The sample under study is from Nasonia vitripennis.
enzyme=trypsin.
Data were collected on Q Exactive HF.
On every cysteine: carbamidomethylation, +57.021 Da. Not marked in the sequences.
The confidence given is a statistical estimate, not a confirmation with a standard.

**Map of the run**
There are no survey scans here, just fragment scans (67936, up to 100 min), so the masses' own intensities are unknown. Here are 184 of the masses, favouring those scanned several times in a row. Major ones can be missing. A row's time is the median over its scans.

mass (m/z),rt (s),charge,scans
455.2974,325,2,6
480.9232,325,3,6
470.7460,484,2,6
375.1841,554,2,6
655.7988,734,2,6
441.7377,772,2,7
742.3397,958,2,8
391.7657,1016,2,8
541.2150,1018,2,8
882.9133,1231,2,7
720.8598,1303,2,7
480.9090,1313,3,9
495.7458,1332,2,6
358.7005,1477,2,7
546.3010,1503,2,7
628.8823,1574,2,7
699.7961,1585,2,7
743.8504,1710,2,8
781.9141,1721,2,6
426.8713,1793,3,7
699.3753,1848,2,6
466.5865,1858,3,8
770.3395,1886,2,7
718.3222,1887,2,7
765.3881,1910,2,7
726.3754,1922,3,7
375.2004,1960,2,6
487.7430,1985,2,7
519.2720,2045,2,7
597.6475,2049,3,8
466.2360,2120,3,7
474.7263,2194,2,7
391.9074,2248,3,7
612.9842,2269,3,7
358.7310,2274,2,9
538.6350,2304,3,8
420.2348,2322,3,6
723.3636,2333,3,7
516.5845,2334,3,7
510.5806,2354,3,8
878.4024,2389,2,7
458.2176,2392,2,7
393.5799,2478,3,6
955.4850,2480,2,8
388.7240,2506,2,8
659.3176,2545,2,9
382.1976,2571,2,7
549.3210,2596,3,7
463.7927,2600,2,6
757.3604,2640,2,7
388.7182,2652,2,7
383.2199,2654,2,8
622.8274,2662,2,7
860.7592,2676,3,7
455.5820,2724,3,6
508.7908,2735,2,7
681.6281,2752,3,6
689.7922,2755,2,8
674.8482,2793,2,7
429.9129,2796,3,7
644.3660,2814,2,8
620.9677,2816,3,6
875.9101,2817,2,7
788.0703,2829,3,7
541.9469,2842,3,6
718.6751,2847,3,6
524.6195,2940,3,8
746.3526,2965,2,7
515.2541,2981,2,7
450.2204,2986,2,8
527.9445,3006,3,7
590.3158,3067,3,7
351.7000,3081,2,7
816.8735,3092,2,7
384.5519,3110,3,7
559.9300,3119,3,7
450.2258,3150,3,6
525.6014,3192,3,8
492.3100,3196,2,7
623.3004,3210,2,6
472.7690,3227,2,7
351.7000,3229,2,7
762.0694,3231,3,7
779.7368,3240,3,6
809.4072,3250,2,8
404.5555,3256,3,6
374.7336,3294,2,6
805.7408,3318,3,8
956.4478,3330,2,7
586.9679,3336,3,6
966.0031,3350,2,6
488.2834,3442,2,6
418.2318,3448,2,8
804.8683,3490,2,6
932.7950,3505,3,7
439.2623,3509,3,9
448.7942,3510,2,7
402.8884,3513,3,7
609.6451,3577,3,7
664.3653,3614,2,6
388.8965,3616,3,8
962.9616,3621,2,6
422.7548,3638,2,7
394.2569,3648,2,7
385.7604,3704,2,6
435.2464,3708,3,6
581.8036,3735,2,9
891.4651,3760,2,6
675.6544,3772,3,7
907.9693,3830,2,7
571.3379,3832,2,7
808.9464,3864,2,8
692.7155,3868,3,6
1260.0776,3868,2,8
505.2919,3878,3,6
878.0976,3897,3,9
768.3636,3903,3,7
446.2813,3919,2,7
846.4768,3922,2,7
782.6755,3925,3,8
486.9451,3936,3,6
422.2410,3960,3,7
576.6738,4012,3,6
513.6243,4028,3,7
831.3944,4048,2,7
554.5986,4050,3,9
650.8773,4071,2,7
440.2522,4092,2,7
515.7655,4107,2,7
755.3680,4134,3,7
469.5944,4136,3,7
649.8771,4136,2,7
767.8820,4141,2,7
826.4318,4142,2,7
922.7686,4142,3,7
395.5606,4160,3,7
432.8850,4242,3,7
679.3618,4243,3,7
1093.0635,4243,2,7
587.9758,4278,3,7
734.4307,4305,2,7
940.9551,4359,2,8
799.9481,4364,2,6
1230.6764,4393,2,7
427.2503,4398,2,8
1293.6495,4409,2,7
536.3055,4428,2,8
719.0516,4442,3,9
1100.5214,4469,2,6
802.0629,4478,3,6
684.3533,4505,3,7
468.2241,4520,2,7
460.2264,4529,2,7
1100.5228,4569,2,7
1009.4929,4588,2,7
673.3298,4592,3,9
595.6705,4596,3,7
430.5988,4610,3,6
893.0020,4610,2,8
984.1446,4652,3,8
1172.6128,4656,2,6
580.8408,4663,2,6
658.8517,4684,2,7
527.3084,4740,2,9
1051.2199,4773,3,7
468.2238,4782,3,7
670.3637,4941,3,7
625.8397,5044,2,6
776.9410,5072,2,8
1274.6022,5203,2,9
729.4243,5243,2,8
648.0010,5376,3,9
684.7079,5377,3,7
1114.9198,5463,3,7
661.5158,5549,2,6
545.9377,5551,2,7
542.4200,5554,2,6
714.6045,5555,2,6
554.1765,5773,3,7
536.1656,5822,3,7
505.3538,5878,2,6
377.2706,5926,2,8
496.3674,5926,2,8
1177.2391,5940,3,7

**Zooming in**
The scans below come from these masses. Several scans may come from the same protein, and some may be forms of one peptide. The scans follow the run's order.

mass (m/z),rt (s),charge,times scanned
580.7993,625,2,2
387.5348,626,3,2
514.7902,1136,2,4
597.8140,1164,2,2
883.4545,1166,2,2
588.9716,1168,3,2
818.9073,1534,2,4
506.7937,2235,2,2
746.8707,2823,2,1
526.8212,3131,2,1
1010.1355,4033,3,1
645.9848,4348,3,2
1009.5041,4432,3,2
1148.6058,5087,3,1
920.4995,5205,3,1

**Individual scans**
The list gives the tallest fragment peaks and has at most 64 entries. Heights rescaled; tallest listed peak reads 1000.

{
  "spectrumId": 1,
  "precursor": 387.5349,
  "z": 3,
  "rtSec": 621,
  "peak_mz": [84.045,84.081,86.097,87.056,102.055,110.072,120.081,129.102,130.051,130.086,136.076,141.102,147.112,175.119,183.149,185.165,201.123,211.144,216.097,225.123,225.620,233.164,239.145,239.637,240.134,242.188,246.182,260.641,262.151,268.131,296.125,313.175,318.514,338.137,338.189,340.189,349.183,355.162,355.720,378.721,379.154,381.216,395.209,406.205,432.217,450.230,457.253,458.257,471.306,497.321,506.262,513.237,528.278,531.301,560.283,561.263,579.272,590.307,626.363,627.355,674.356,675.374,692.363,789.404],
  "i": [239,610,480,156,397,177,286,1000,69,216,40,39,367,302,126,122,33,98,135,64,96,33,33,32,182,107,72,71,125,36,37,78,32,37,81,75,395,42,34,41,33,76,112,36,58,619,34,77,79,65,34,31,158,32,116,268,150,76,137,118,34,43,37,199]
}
Rank 1: NEKPLETSSR - 0.99
Marked peaks: 84.045: imm(E-H2O), 84.081: imm(K-NH3), 86.097: imm(L/I), 87.056: a1, 102.055: imm(E), 175.119: y1, 216.097: a2, 225.620: y4^2, 262.151: y2, 340.189: int(PLE), 349.183: y3, 355.162: b3-NH3, 395.209: y7^2, 432.217: y4-H2O, 450.230: y4, 561.263: y5-H2O, 579.272: y5, 692.363: y6, 789.404: y7

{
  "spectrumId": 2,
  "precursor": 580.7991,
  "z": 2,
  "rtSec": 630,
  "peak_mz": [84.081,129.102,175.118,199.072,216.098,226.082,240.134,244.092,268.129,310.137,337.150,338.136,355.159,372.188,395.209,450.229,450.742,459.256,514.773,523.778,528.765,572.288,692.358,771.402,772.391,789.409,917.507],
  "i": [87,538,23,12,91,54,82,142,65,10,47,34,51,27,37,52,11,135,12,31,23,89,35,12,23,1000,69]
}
Same neutral mass as scan 1, at another charge and at about the same time. Recurring here: that scan's y1, y4, y6, y7 and y7^2.
Rank 1: NEKPLETSSR - 0.99
Marked peaks: 84.081: imm(K-NH3), 175.118: y1, 216.098: a2, 226.082: b2-H2O, 244.092: b2, 355.159: b3-NH3, 372.188: b3, 395.209: y7^2, 450.229: y4, 450.742: y8-NH3^2, 459.256: y8^2, 514.773: y9-H2O^2, 523.778: y9^2, 572.288: p-NH3^2, 692.358: y6, 771.402: y7-H2O, 772.391: y7-NH3, 789.409: y7, 917.507: y8

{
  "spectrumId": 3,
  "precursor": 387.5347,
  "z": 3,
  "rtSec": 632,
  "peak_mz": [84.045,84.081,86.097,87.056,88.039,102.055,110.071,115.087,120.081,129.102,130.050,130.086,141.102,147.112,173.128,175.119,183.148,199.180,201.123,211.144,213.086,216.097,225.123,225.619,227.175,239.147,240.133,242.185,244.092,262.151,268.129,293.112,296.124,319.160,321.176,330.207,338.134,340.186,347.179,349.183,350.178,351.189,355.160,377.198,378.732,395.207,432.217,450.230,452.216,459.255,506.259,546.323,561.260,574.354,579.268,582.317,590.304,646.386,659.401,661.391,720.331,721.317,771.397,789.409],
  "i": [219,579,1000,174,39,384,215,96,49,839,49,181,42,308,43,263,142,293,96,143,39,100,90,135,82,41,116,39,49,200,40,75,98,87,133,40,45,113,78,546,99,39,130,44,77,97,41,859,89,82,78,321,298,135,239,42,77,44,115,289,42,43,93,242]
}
Same precursor as scan 1 and at about the same time. Shared peaks include scan 1's y1, y2, y3, y4, y4^2, y5, y7 and y7^2.
Rank 1: NEKPLETSSR - 0.99
Marked peaks: 84.045: imm(E-H2O), 84.081: imm(K-NH3), 86.097: imm(L/I), 87.056: a1, 102.055: imm(E), 175.119: y1, 183.148: int(PL-CO), 211.144: int(PL), 216.097: a2, 225.619: y4^2, 244.092: b2, 262.151: y2, 340.186: int(PLE), 347.179: b6-H2O^2, 349.183: y3, 355.160: b3-NH3, 395.207: y7^2, 432.217: y4-H2O, 450.230: y4, 452.216: b4-NH3, 459.255: y8^2, 561.260: y5-H2O, 579.268: y5, 771.397: y7-H2O, 789.409: y7

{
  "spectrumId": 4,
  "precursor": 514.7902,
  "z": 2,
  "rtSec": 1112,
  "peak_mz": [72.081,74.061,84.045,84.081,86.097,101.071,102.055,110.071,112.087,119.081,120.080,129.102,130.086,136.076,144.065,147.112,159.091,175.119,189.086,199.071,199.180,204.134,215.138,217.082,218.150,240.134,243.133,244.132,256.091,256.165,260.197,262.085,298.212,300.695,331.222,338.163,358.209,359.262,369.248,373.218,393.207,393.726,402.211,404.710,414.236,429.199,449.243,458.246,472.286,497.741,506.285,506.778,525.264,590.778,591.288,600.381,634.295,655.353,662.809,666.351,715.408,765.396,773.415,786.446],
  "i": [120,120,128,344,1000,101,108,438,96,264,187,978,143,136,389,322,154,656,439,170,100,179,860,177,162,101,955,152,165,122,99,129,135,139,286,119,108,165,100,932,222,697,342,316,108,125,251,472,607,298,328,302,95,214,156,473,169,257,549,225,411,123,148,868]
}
Rank 1: LEADKVPTR - 0.99
Marked peaks: 72.081: imm(V), 74.061: imm(T), 84.045: imm(E-H2O), 84.081: imm(K-NH3), 86.097: imm(L/I), 102.055: imm(E), 112.087: imm(R-NH3), 175.119: y1, 215.138: a2, 243.133: b2, 300.695: y5^2, 358.209: y6^2, 373.218: y3, 393.726: y7^2, 414.236: int(ADKV), 429.199: b4, 449.243: y8-H2O^2, 458.246: y8^2, 472.286: y4, 600.381: y5, 715.408: y6, 786.446: y7

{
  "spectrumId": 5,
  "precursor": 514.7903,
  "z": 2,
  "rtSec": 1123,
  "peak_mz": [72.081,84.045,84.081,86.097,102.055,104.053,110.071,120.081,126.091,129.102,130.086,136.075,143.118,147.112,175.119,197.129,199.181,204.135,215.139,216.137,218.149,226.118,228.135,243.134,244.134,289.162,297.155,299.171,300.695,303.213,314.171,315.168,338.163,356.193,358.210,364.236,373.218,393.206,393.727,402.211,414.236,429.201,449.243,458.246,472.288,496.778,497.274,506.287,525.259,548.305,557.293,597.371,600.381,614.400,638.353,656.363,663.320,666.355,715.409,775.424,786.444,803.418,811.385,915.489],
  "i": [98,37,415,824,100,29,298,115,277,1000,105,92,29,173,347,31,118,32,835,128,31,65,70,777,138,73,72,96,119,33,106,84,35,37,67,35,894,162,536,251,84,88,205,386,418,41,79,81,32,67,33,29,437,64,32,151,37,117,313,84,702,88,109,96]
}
The same precursor as scan 4 and at about the same time. Recurring here: scan 4's y4, y5, y5^2, y6, y6^2, y7, y7^2 and y8^2.
Rank 1: LEADKVPTR - 0.99
Marked peaks: 72.081: imm(V), 84.045: imm(E-H2O), 84.081: imm(K-NH3), 86.097: imm(L/I), 102.055: imm(E), 175.119: y1, 197.129: int(VP), 215.139: a2, 228.135: y4-NH3^2, 243.134: b2, 300.695: y5^2, 314.171: b3, 315.168: int(ADK), 356.193: y3-NH3, 358.210: y6^2, 373.218: y3, 393.727: y7^2, 414.236: int(ADKV), 429.201: b4, 449.243: y8-H2O^2, 458.246: y8^2, 472.288: y4, 557.293: b5, 600.381: y5, 638.353: b6-H2O, 656.363: b6, 715.409: y6, 786.444: y7, 915.489: y8

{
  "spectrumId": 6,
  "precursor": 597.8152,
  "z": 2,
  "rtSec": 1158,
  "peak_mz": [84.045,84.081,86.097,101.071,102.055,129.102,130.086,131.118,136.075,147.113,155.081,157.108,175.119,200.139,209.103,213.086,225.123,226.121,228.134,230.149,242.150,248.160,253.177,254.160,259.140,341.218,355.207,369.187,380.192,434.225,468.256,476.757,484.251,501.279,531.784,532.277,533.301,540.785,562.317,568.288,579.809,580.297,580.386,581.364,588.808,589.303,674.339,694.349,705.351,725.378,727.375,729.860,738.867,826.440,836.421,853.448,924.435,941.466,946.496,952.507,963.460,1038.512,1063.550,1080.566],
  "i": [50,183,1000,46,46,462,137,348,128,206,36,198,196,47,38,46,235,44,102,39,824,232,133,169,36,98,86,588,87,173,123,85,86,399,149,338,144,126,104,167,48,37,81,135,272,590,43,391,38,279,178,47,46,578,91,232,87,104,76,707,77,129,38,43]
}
Rank 1: RPDVPEPQTR - 0.99
Marked peaks: 84.045: imm(E-H2O), 101.071: imm(Q), 102.055: imm(E), 157.108: y1-H2O, 175.119: y1, 254.160: b2, 259.140: y2-NH3, 369.187: b3, 468.256: b4, 484.251: y4-NH3, 501.279: y4, 588.808: p-H2O^2, 589.303: p-NH3^2, 694.349: b6, 727.375: y6, 826.440: y7, 924.435: y8-NH3, 941.466: y8, 1038.512: y9
Looks chimeric with: IQVQYKGETK/2 at m/z 597.33, with 147.113: y1, 242.150: b2, 248.160: y2, 341.218: b3, 434.225: y4, 562.317: y5, 725.378: y6, 946.496: b8, 952.507: y8, 1080.566: y9

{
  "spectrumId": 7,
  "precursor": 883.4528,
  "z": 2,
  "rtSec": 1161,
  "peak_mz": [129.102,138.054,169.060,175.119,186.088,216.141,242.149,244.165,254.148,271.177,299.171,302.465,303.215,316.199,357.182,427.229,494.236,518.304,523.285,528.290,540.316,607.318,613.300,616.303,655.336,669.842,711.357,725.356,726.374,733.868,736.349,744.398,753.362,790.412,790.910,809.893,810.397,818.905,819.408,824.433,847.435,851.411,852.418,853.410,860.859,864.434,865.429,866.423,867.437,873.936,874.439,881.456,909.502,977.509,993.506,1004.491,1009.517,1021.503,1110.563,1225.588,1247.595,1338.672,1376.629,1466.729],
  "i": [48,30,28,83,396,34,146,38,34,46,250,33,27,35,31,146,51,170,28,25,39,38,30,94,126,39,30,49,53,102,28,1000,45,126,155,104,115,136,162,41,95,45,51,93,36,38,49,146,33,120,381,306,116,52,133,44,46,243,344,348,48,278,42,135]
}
Rank 1: ANIQLDTQHPESQRK selected as M+1 - 0.99
Marked peaks: 129.102: y1-H2O, 169.060: b2-NH3, 186.088: b2, 242.149: int(IQ), 271.177: a3, 299.171: b3, 303.215: y2, 427.229: b4, 518.304: y4, 523.285: b5-NH3, 540.316: b5, 613.300: y10^2, 655.336: b6, 669.842: y11^2, 725.356: y12-NH3^2, 733.868: y12^2, 744.398: y6, 790.412: y13^2, 790.910: y13^2 M+1, 809.893: b14^2, 810.397: b14^2 M+1, 847.435: y14^2, 864.434: y7-NH3, 874.439: p-NH3^2, 881.456: y7, 993.506: a9, 1009.517: y8, 1021.503: b9, 1110.563: y9, 1225.588: y10, 1247.595: b11, 1338.672: y11, 1466.729: y12

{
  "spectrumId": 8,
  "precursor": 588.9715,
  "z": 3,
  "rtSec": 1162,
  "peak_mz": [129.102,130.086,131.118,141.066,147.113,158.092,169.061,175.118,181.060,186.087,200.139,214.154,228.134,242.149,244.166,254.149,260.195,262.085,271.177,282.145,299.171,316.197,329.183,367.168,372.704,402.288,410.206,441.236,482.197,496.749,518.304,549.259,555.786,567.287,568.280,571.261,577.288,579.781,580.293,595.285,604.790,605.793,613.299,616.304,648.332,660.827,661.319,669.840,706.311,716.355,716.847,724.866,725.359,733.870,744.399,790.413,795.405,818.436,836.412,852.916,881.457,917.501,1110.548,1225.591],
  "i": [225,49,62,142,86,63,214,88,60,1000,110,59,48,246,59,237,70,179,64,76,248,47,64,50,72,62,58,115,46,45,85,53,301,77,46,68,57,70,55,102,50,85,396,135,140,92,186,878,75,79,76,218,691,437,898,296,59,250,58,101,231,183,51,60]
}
Rank 1: ANIQLDTQHPESQRK - 0.99
Marked peaks: 129.102: y1-H2O, 130.086: y1-NH3, 147.113: y1, 158.092: a2, 169.061: b2-NH3, 186.087: b2, 200.139: int(NI-CO), 214.154: int(IQ-CO), 228.134: int(NI), 242.149: int(IQ), 271.177: a3, 282.145: b3-NH3, 299.171: b3, 372.704: y6^2, 410.206: b4-NH3, 441.236: y7^2, 482.197: int(DTQH), 496.749: y8-NH3^2, 518.304: y4, 555.786: y9^2, 604.790: y10-NH3^2, 613.299: y10^2, 669.840: y11^2, 724.866: y12-H2O^2, 725.359: y12-NH3^2, 733.870: y12^2, 744.399: y6, 790.413: y13^2, 881.457: y7, 1225.591: y10

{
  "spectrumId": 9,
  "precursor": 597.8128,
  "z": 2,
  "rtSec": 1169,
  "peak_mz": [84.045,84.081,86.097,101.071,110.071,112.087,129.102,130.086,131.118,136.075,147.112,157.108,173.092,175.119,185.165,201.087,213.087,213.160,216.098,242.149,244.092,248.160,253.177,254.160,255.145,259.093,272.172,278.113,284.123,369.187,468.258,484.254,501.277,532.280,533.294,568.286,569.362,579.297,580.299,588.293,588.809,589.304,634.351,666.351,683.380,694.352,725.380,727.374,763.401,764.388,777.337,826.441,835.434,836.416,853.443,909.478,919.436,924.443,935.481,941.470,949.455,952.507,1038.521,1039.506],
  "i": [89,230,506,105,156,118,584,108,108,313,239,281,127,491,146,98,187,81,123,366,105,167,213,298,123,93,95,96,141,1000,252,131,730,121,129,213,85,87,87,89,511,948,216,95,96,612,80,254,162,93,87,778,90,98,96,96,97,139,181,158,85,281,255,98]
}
The same precursor as scan 6 and at about the same time. Recurring here: scan 6's b4, b6, y1, y4, y6, y7, y8 and y9.
Rank 1: RPDVPEPQTR - 0.99
Marked peaks: 84.045: imm(E-H2O), 101.071: imm(Q), 112.087: imm(R-NH3), 157.108: y1-H2O, 175.119: y1, 213.087: int(PD), 254.160: b2, 369.187: b3, 468.258: b4, 484.254: y4-NH3, 501.277: y4, 588.809: p-H2O^2, 589.304: p-NH3^2, 694.352: b6, 727.374: y6, 826.441: y7, 924.443: y8-NH3, 941.470: y8, 1038.521: y9

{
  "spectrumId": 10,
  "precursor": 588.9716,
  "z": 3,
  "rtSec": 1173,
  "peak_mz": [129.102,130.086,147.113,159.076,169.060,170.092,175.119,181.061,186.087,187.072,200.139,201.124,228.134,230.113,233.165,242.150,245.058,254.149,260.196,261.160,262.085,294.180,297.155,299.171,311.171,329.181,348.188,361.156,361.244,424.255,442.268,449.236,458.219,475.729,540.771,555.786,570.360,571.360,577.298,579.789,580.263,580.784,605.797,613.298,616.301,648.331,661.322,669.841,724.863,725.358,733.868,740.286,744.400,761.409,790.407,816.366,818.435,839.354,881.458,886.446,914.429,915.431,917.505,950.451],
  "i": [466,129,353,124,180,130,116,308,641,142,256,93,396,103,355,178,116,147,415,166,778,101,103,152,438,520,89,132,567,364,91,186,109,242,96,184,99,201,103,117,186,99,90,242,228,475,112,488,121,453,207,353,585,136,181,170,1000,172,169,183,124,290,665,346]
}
Same precursor as scan 8 and at about the same time. Recurring here: that scan's y1, y6, y7, y9^2, y10^2, y11^2, y12^2 and y13^2.
Rank 1: ANIQLDTQHPESQRK - 0.99
Marked peaks: 129.102: y1-H2O, 130.086: y1-NH3, 147.113: y1, 169.060: b2-NH3, 186.087: b2, 299.171: b3, 555.786: y9^2, 613.298: y10^2, 661.322: y11-NH3^2, 669.841: y11^2, 724.863: y12-H2O^2, 725.358: y12-NH3^2, 733.868: y12^2, 744.400: y6, 790.407: y13^2, 881.458: y7

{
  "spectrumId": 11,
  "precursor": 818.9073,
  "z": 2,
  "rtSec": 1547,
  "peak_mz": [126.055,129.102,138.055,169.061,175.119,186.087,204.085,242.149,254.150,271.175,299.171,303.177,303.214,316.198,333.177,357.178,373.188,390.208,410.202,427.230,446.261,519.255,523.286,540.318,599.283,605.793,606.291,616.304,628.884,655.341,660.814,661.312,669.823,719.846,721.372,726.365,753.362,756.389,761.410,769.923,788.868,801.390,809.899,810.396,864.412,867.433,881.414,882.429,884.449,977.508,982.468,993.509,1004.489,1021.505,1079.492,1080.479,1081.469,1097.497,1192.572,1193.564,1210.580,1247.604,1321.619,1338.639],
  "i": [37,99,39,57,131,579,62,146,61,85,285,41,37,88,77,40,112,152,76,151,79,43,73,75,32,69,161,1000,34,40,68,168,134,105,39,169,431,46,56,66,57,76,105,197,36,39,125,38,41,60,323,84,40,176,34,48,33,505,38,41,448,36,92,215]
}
Against scan 8, this peptide measures about 128.09 Da lighter. Shared peaks include scan 8's b2 and b3. Shifted by that mass, divided by the ion's charge: that scan's y4 to 390.208 (y3 here), y6 to 616.304 (y5 here), y7 to 753.362 (y6 here), y10 to 1097.497 (y9 here), y11^2 to 605.793 (y10^2 here).
Rank 1: ANIQLDTQHPESQR - 0.99
Marked peaks: 169.061: b2-NH3, 175.119: y1, 186.087: b2, 242.149: int(IQ), 271.175: a3, 299.171: b3, 303.177: y2, 357.178: int(QLD), 390.208: y3, 410.202: b4-NH3, 427.230: b4, 519.255: y4, 523.286: b5-NH3, 540.318: b5, 599.283: y5-NH3, 605.793: y10^2, 616.304: y5, 655.341: b6, 660.814: y11-H2O^2, 661.312: y11-NH3^2, 669.823: y11^2, 726.365: y12^2, 753.362: y6, 756.389: b7, 809.899: p-H2O^2, 810.396: p-NH3^2, 881.414: y7, 884.449: b8, 982.468: y8, 993.509: a9, 1021.505: b9, 1079.492: y9-H2O, 1080.479: y9-NH3, 1097.497: y9, 1192.572: y10-H2O, 1193.564: y10-NH3, 1210.580: y10, 1247.604: b11, 1321.619: y11-NH3, 1338.639: y11

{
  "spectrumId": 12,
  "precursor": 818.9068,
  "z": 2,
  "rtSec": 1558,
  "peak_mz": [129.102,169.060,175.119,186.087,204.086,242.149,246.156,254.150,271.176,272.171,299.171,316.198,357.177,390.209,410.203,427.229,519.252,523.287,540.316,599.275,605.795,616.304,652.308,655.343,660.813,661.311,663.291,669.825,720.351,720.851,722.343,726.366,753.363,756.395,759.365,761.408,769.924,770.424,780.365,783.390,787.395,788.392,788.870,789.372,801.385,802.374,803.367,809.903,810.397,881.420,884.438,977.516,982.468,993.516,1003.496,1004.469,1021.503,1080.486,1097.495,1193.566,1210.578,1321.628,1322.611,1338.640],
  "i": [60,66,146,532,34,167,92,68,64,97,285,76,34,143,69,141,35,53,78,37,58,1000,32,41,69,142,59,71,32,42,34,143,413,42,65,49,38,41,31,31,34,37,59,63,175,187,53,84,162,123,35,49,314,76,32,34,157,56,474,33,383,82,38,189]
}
The same precursor as scan 11 and at about the same time. Recurring here: that scan's y7, y8, y9, y10, y10^2, y11, y11^2 and y12^2.
Rank 1: ANIQLDTQHPESQR - 0.99
Marked peaks: 169.060: b2-NH3, 175.119: y1, 186.087: b2, 242.149: int(IQ), 271.176: a3, 299.171: b3, 357.177: int(QLD), 390.209: y3, 410.203: b4-NH3, 427.229: b4, 519.252: y4, 523.287: b5-NH3, 540.316: b5, 599.275: y5-NH3, 605.795: y10^2, 616.304: y5, 655.343: b6, 660.813: y11-H2O^2, 661.311: y11-NH3^2, 669.825: y11^2, 726.366: y12^2, 753.363: y6, 756.395: b7, 783.390: y13^2, 809.903: p-H2O^2, 810.397: p-NH3^2, 881.420: y7, 884.438: b8, 982.468: y8, 993.516: a9, 1003.496: b9-H2O, 1004.469: b9-NH3, 1021.503: b9, 1097.495: y9, 1210.578: y10, 1338.640: y11

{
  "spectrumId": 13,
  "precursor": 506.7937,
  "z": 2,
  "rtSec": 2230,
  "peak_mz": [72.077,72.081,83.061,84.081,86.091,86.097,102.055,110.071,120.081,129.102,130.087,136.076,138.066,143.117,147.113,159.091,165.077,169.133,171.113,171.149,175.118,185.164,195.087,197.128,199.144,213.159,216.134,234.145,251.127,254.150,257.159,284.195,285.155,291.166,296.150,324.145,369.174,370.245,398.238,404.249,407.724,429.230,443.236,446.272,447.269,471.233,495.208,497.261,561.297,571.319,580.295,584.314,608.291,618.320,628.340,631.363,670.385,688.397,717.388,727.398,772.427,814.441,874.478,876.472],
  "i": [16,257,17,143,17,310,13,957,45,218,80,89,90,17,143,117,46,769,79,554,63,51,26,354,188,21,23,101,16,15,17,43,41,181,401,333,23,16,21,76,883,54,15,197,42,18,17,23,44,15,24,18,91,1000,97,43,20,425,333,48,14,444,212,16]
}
Rank 1: VVPVGDASLR - 0.99
Marked peaks: 72.081: imm(V), 86.097: imm(L/I), 169.133: int(VP-CO), 171.149: a2, 175.118: y1, 197.128: int(VP), 199.144: b2, 254.150: int(PVG), 369.174: int(PVGD), 407.724: y8^2, 446.272: y4, 561.297: y5, 618.320: y6, 717.388: y7, 814.441: y8
Looks chimeric with: HWGGGLLGSK/2 at m/z 506.27, with 147.113: y1, 234.145: y2, 291.166: y3, 324.145: b2, 404.249: y4, 495.208: b5, 608.291: b6, 688.397: y8, 874.478: y9

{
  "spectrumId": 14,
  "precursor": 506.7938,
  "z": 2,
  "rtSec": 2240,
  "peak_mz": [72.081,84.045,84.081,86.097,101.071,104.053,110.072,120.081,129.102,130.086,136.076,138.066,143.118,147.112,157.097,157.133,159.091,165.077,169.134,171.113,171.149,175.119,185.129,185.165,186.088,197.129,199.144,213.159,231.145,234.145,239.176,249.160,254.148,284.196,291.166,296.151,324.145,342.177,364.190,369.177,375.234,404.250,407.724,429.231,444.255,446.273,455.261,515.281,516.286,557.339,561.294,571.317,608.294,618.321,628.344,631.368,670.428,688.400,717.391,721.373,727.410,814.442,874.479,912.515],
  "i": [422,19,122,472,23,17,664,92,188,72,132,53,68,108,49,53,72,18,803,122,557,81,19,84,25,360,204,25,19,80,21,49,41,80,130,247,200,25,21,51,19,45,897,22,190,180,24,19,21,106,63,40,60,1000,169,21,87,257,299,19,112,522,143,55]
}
Same precursor as scan 13 and at about the same time. The peaks in common include that scan's b2, y1, y4, y5, y6, y7, y8 and y8^2.
Rank 1: VVPVGDASLR - 0.99
Marked peaks: 72.081: imm(V), 86.097: imm(L/I), 129.102: int(VG-CO), 157.097: int(VG), 169.134: int(VP-CO), 171.149: a2, 175.119: y1, 197.129: int(VP), 199.144: b2, 254.148: int(PVG), 369.177: int(PVGD), 375.234: y3, 407.724: y8^2, 446.273: y4, 561.294: y5, 618.321: y6, 717.391: y7, 814.442: y8
Looks chimeric with: HWGGGLLGSK/2 at m/z 506.27, with 147.112: y1, 234.145: y2, 291.166: y3, 324.145: b2, 404.250: y4, 608.294: b6, 688.400: y8, 721.373: b7, 874.479: y9

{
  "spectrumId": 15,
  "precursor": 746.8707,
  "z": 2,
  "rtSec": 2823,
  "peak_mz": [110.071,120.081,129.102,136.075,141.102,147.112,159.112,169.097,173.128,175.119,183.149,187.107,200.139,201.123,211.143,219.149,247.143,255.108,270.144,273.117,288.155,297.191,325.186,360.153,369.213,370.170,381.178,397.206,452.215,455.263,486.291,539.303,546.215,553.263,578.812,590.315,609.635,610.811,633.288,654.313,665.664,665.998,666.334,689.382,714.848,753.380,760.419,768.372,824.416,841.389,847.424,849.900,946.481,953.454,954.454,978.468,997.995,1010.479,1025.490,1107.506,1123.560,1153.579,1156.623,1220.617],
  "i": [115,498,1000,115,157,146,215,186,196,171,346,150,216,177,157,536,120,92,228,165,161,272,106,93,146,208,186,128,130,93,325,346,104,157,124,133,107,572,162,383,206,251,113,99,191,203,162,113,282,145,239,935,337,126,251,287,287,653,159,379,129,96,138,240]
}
Rank 1: ASNPLGEAVTTASM[+15.9949]K - 0.99
Marked peaks: 129.102: y1-H2O, 147.112: y1, 255.108: b3-H2O, 273.117: b3, 325.186: int(NPL), 370.170: b4, 381.178: y3, 397.206: int(PLGE), 452.215: y4, 553.263: y5, 578.812: y12-CH4SO^2, 590.315: y6-CH4SO, 610.811: y12^2, 654.313: y6, 689.382: y7-CH4SO, 753.380: y7, 760.419: y8-CH4SO, 824.416: y8, 946.481: y10-CH4SO, 953.454: y9, 1010.479: y10, 1123.560: y11, 1156.623: y12-CH4SO, 1220.617: y12
Looks chimeric with: FVPAKPFDADKAWNDHLNR/3 at m/z 747.71, with 175.119: y1, 247.143: b2, 539.303: y4, 768.372: y6, 954.454: y7, 1025.490: y8, 1153.579: y9

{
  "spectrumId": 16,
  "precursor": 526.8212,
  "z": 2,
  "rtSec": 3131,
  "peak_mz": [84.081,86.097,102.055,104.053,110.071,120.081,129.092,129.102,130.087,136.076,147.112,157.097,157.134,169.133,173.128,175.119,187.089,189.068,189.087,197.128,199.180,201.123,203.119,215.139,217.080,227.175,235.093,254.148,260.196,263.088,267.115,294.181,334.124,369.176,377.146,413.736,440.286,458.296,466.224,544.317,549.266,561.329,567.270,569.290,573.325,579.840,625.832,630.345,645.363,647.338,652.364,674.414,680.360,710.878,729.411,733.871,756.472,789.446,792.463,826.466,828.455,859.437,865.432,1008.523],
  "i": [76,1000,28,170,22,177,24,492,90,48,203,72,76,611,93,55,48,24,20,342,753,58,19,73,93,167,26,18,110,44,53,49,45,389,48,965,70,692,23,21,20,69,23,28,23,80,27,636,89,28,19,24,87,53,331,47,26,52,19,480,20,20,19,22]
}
Rank 1: LIPVGDPTLK - 0.99
Marked peaks: 84.081: imm(K-NH3), 86.097: imm(L/I), 129.102: y1-H2O, 130.087: y1-NH3, 147.112: y1, 157.097: int(VG), 169.133: int(PV-CO), 197.128: int(PV), 199.180: a2, 215.139: int(TL), 227.175: b2, 254.148: int(PVG), 260.196: y2, 369.176: int(PVGD), 413.736: y8^2, 440.286: y4-H2O, 458.296: y4, 573.325: y5, 630.345: y6, 729.411: y7, 826.466: y8

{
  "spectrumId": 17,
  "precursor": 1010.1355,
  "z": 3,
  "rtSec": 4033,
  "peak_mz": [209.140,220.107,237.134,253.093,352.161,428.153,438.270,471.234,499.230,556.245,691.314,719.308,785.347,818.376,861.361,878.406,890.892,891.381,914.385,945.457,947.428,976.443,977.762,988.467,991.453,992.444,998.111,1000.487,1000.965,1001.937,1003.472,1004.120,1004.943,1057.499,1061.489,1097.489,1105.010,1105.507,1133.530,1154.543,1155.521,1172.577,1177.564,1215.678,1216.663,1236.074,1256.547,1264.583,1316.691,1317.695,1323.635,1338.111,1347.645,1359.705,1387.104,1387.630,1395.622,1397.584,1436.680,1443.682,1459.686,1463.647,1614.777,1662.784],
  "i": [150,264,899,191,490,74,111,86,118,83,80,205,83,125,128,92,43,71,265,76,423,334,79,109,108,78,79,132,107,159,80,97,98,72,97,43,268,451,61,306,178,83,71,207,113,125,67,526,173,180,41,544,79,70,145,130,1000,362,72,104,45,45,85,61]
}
Rank 1: VHDFGYVSLDITHVREEDEGVYMCR selected as M+2 - 0.99
Marked peaks: 209.140: a2, 237.134: b2, 253.093: int(HD), 352.161: b3, 471.234: a4, 499.230: b4, 556.245: b5, 691.314: a6, 719.308: b6, 785.347: y6, 818.376: b7, 890.892: y14^2, 914.385: y7, 947.428: y15^2, 976.443: y24^3, 1000.487: b9-H2O, 1003.472: p-H2O^3, 1004.943: y16^2, 1061.489: y17^2, 1105.010: y18^2, 1105.507: y18^2 M+1, 1133.530: b10, 1154.543: y19^2, 1236.074: y20^2, 1264.583: y21^2, 1338.111: y22^2, 1347.645: b12, 1387.104: y23-NH3^2, 1395.622: y23^2

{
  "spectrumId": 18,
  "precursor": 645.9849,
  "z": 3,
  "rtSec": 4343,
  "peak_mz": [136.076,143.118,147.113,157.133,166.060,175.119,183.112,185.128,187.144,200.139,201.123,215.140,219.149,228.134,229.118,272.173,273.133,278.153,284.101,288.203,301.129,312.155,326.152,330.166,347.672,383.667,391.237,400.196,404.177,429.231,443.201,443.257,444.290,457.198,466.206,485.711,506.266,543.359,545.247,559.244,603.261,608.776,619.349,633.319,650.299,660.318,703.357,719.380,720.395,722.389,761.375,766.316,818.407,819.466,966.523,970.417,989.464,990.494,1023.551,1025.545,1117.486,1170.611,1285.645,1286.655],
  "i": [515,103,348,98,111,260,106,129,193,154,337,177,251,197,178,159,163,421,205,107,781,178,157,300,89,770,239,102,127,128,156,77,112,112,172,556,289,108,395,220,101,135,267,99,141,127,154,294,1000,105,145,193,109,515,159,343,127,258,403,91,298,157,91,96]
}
Rank 1: YHVNHDFGFVTLDIMK - 0.99
Marked peaks: 136.076: imm(Y), 147.113: y1, 183.112: int(VT-H2O), 187.144: int(TL-CO), 201.123: int(VT), 215.140: int(TL), 229.118: int(LD), 273.133: a2, 278.153: y2, 301.129: b2, 312.155: int(TLD-H2O), 326.152: b5^2, 330.166: int(TLD), 383.667: b6^2, 391.237: y3, 400.196: b3, 429.231: int(VTLD), 457.198: b7^2, 466.206: int(VNHD), 485.711: b8^2, 506.266: y4, 559.244: b9^2, 608.776: b10^2, 619.349: y5, 650.299: b11-H2O^2, 703.357: y6-NH3, 720.395: y6, 766.316: b6, 818.407: y14^2, 819.466: y7, 966.523: y8, 970.417: b8, 1023.551: y9, 1117.486: b9, 1170.611: y10, 1285.645: y11, 1286.655: y11 M+1

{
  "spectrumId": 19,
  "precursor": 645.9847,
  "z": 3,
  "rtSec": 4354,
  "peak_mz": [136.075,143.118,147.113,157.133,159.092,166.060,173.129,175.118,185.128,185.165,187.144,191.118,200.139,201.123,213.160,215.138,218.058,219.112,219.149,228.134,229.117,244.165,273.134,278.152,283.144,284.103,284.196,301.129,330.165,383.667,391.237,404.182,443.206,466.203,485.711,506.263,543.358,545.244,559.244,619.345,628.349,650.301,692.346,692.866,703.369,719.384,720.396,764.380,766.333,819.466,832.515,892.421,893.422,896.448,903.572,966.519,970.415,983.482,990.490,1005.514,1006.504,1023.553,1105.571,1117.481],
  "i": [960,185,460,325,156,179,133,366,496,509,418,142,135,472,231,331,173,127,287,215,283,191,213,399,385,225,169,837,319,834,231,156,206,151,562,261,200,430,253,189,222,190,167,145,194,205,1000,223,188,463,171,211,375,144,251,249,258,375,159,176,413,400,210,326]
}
Same precursor as scan 18 and at about the same time. The peaks in common include scan 18's y1, y2, y3, y4, y5, y6, y7 and y9.
Rank 1: YHVNHDFGFVTLDIMK - 0.99
Marked peaks: 136.075: imm(Y), 147.113: y1, 173.129: int(VT-CO), 187.144: int(TL-CO), 201.123: int(VT), 215.138: int(TL), 229.117: int(LD), 273.134: a2, 278.152: y2, 301.129: b2, 330.165: int(TLD), 383.667: b6^2, 391.237: y3, 466.203: int(VNHD), 485.711: b8^2, 506.263: y4, 559.244: b9^2, 619.345: y5, 650.301: b11-H2O^2, 703.369: y6-NH3, 720.396: y6, 766.333: b6, 819.466: y7, 970.415: b8, 1023.553: y9, 1117.481: b9

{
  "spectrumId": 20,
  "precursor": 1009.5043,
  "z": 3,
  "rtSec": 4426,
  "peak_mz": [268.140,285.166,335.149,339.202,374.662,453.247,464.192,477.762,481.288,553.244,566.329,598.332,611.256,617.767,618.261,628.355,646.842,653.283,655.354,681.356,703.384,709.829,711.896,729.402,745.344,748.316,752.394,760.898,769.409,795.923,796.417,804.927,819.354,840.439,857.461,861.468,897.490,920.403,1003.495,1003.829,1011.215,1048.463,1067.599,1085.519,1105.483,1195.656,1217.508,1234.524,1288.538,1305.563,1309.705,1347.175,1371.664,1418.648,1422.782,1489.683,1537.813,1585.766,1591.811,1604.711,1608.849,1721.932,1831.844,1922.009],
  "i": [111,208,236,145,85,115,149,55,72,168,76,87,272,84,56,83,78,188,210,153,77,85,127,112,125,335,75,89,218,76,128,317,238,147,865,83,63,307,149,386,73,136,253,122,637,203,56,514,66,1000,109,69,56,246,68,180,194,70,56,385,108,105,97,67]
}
Rank 1: QRPVFTQPLQNIDAIAEGQTAHFECR - 0.99
Marked peaks: 268.140: b2-NH3, 285.166: b2, 335.149: y2, 339.202: int(QPL), 374.662: y5^2, 453.247: int(PLQN), 464.192: y3, 477.762: b8^2, 481.288: b4, 553.244: y9^2, 566.329: int(PLQNI), 598.332: b10^2, 611.256: y4, 617.767: y10^2, 628.355: b5, 646.842: b11-NH3^2, 653.283: y11^2, 655.354: b11^2, 681.356: int(PLQNID), 703.384: b12-NH3^2, 709.829: y12^2, 711.896: b12^2, 729.402: b6, 745.344: y13^2, 748.316: y5, 760.898: b13-NH3^2, 769.409: b13^2, 795.923: b14-H2O^2, 796.417: b14-NH3^2, 804.927: b14^2, 819.354: y6, 840.439: b7-NH3, 857.461: b7, 861.468: b15^2, 920.403: y7, 1003.495: p-H2O^3, 1003.829: p-NH3^3, 1048.463: y8, 1067.599: b9, 1085.519: y19^2, 1105.483: y9, 1195.656: b10, 1217.508: y10-NH3, 1234.524: y10, 1288.538: y11-NH3, 1305.563: y11, 1309.705: b11, 1371.664: y24^2, 1418.648: y12, 1422.782: b12, 1489.683: y13, 1537.813: b13, 1591.811: b14-NH3, 1604.711: y14, 1608.849: b14, 1721.932: b15, 1831.844: y16, 1922.009: b17

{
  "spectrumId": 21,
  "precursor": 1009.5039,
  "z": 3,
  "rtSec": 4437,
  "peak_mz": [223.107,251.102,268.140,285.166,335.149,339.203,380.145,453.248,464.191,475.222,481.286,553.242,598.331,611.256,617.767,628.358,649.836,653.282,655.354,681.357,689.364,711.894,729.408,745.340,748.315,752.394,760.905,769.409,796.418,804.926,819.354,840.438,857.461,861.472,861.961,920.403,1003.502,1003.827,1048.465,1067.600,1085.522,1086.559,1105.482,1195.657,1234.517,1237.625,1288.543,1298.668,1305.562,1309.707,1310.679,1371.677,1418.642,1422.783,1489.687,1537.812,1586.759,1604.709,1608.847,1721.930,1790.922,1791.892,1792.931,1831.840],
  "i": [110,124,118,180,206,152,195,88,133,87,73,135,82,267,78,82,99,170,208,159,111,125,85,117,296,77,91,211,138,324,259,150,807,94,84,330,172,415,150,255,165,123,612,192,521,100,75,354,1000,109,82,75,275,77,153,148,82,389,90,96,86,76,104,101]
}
The same precursor as scan 20 and at about the same time. The peaks in common include scan 20's y11^2, y12, y13, y13^2, y14, y16, y19^2 and y24^2.
Rank 1: QRPVFTQPLQNIDAIAEGQTAHFECR - 0.99
Marked peaks: 268.140: b2-NH3, 285.166: b2, 335.149: y2, 339.203: int(QPL), 453.248: int(PLQN), 464.191: y3, 481.286: b4, 553.242: y9^2, 598.331: b10^2, 611.256: y4, 617.767: y10^2, 628.358: b5, 653.282: y11^2, 655.354: b11^2, 681.357: int(PLQNID), 711.894: b12^2, 729.408: b6, 745.340: y13^2, 748.315: y5, 769.409: b13^2, 796.418: b14-NH3^2, 804.926: b14^2, 819.354: y6, 840.438: b7-NH3, 857.461: b7, 861.472: b15^2, 920.403: y7, 1003.502: p-H2O^3, 1003.827: p-NH3^3, 1048.465: y8, 1067.600: b9, 1085.522: y19^2, 1105.482: y9, 1195.657: b10, 1234.517: y10, 1288.543: y11-NH3, 1305.562: y11, 1309.707: b11, 1371.677: y24^2, 1418.642: y12, 1422.783: b12, 1489.687: y13, 1537.812: b13, 1604.709: y14, 1608.847: b14, 1721.930: b15, 1831.840: y16

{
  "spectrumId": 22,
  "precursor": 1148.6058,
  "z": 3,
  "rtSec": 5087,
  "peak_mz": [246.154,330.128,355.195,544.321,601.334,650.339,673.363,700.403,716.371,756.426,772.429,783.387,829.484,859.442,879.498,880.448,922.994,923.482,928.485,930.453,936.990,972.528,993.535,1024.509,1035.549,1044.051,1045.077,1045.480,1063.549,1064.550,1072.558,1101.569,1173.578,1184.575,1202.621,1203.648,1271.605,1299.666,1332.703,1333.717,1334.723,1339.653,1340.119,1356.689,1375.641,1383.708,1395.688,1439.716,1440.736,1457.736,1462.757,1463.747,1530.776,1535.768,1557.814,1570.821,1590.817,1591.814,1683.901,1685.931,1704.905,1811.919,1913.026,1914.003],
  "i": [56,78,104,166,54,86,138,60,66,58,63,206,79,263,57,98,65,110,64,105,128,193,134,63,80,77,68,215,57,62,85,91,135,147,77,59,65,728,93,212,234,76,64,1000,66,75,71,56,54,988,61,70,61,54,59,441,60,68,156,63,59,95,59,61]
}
Rank 1: AEEPEKVFDKPIFTQLLTGPTELWEGQIAR selected as M+1 - 0.99
Marked peaks: 246.154: y2, 330.128: b3, 355.195: int(PEK), 544.321: y5, 601.334: int(PEKVF), 650.339: y11^2, 673.363: y6, 700.403: int(PIFTQL), 783.387: b7, 859.442: y7, 880.448: b15^2, 928.485: b16-NH3^2, 930.453: b8, 936.990: b16^2, 972.528: y8, 993.535: b17^2, 1035.549: b18-NH3^2, 1044.051: b18^2, 1045.480: b9, 1063.549: b19-H2O^2, 1072.558: b19^2, 1101.569: y9, 1173.578: b10, 1202.621: y10, 1299.666: y11, 1339.653: y12-NH3, 1356.689: y12, 1383.708: b12, 1439.716: y13-H2O, 1457.736: y13, 1530.776: b13, 1570.821: y14, 1590.817: b28-NH3^2, 1683.901: y15, 1913.026: y17

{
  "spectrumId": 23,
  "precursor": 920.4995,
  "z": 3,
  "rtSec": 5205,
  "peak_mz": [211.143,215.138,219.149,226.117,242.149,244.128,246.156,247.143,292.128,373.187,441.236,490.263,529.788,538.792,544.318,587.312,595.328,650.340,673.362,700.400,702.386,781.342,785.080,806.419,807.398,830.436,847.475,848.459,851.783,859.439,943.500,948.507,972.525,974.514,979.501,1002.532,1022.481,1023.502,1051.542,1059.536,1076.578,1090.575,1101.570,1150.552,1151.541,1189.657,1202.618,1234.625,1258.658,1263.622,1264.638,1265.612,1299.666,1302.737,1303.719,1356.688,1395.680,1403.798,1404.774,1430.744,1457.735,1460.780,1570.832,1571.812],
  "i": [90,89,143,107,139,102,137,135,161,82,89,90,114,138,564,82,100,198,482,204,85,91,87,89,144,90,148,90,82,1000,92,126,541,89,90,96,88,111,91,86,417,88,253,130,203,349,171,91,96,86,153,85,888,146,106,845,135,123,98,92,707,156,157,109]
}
Rank 1: VFDKPIFTQLLTGPTELWEGQIAR - 0.99
Marked peaks: 211.143: int(PI), 215.138: int(LT), 219.149: a2, 242.149: int(QL), 244.128: int(DK), 246.156: y2, 247.143: b2, 441.236: int(PTEL), 490.263: b4, 529.788: b9-H2O^2, 538.792: b9^2, 544.318: y5, 587.312: b5, 595.328: b10^2, 650.340: y11^2, 673.362: y6, 700.400: b6, 830.436: b7-NH3, 847.475: b7, 859.439: y7, 948.507: b8, 972.525: y8, 1059.536: b9-NH3, 1076.578: b9, 1101.570: y9, 1189.657: b10, 1202.618: y10, 1299.666: y11, 1302.737: b11, 1356.688: y12, 1403.798: b12, 1457.735: y13, 1570.832: y14
Looks chimeric with: AMLQMIQQLQSDFER/2 at m/z 919.45, with 781.342: y6, 1022.481: y8, 1150.552: y9, 1263.622: y10

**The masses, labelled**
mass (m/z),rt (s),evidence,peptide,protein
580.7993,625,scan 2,NEKPLETSSR,Titin (A0A7M7QQV0)
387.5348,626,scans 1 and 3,NEKPLETSSR,Titin (A0A7M7QQV0)
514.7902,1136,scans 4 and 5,LEADKVPTR,Titin (A0A7M7QQV0)
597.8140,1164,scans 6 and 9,RPDVPEPQTR,Titin (A0A7M7QQV0)
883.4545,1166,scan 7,ANIQLDTQHPESQRK selected as M+1,Titin (A0A7M7QQV0)
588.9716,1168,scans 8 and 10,ANIQLDTQHPESQRK,Titin (A0A7M7QQV0)
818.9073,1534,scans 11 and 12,ANIQLDTQHPESQR,Titin (A0A7M7QQV0)
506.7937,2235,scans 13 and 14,VVPVGDASLR,Titin (A0A7M7QQV0)
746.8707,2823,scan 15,ASNPLGEAVTTASM[+15.9949]K,Titin (A0A7M7QQV0)
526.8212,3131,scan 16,LIPVGDPTLK,Titin (A0A7M7QQV0)
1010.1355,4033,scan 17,VHDFGYVSLDITHVREEDEGVYMCR selected as M+2,Titin (A0A7M7QQV0)
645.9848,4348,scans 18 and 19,YHVNHDFGFVTLDIMK,Titin (A0A7M7QQV0)
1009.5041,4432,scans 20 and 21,QRPVFTQPLQNIDAIAEGQTAHFECR,Titin (A0A7M7QQV0)
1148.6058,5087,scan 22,AEEPEKVFDKPIFTQLLTGPTELWEGQIAR selected as M+1,Titin (A0A7M7QQV0)
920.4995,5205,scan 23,VFDKPIFTQLLTGPTELWEGQIAR,Titin (A0A7M7QQV0)

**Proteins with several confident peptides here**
- Scans 1, 2, 3, 4, 5, 6, 7, 8, 9, 10, 11, 12, 13, 14, 15, 16, 17, 18, 19, 20, 21, 22 and 23: 13 peptides of Titin (A0A7M7QQV0). These scans cover residues 2335-2380, 2386-2395, 2399-2438, 2443-2457, 2461-2499, 2504-2513 and 2529-2544 of its 20151 residues.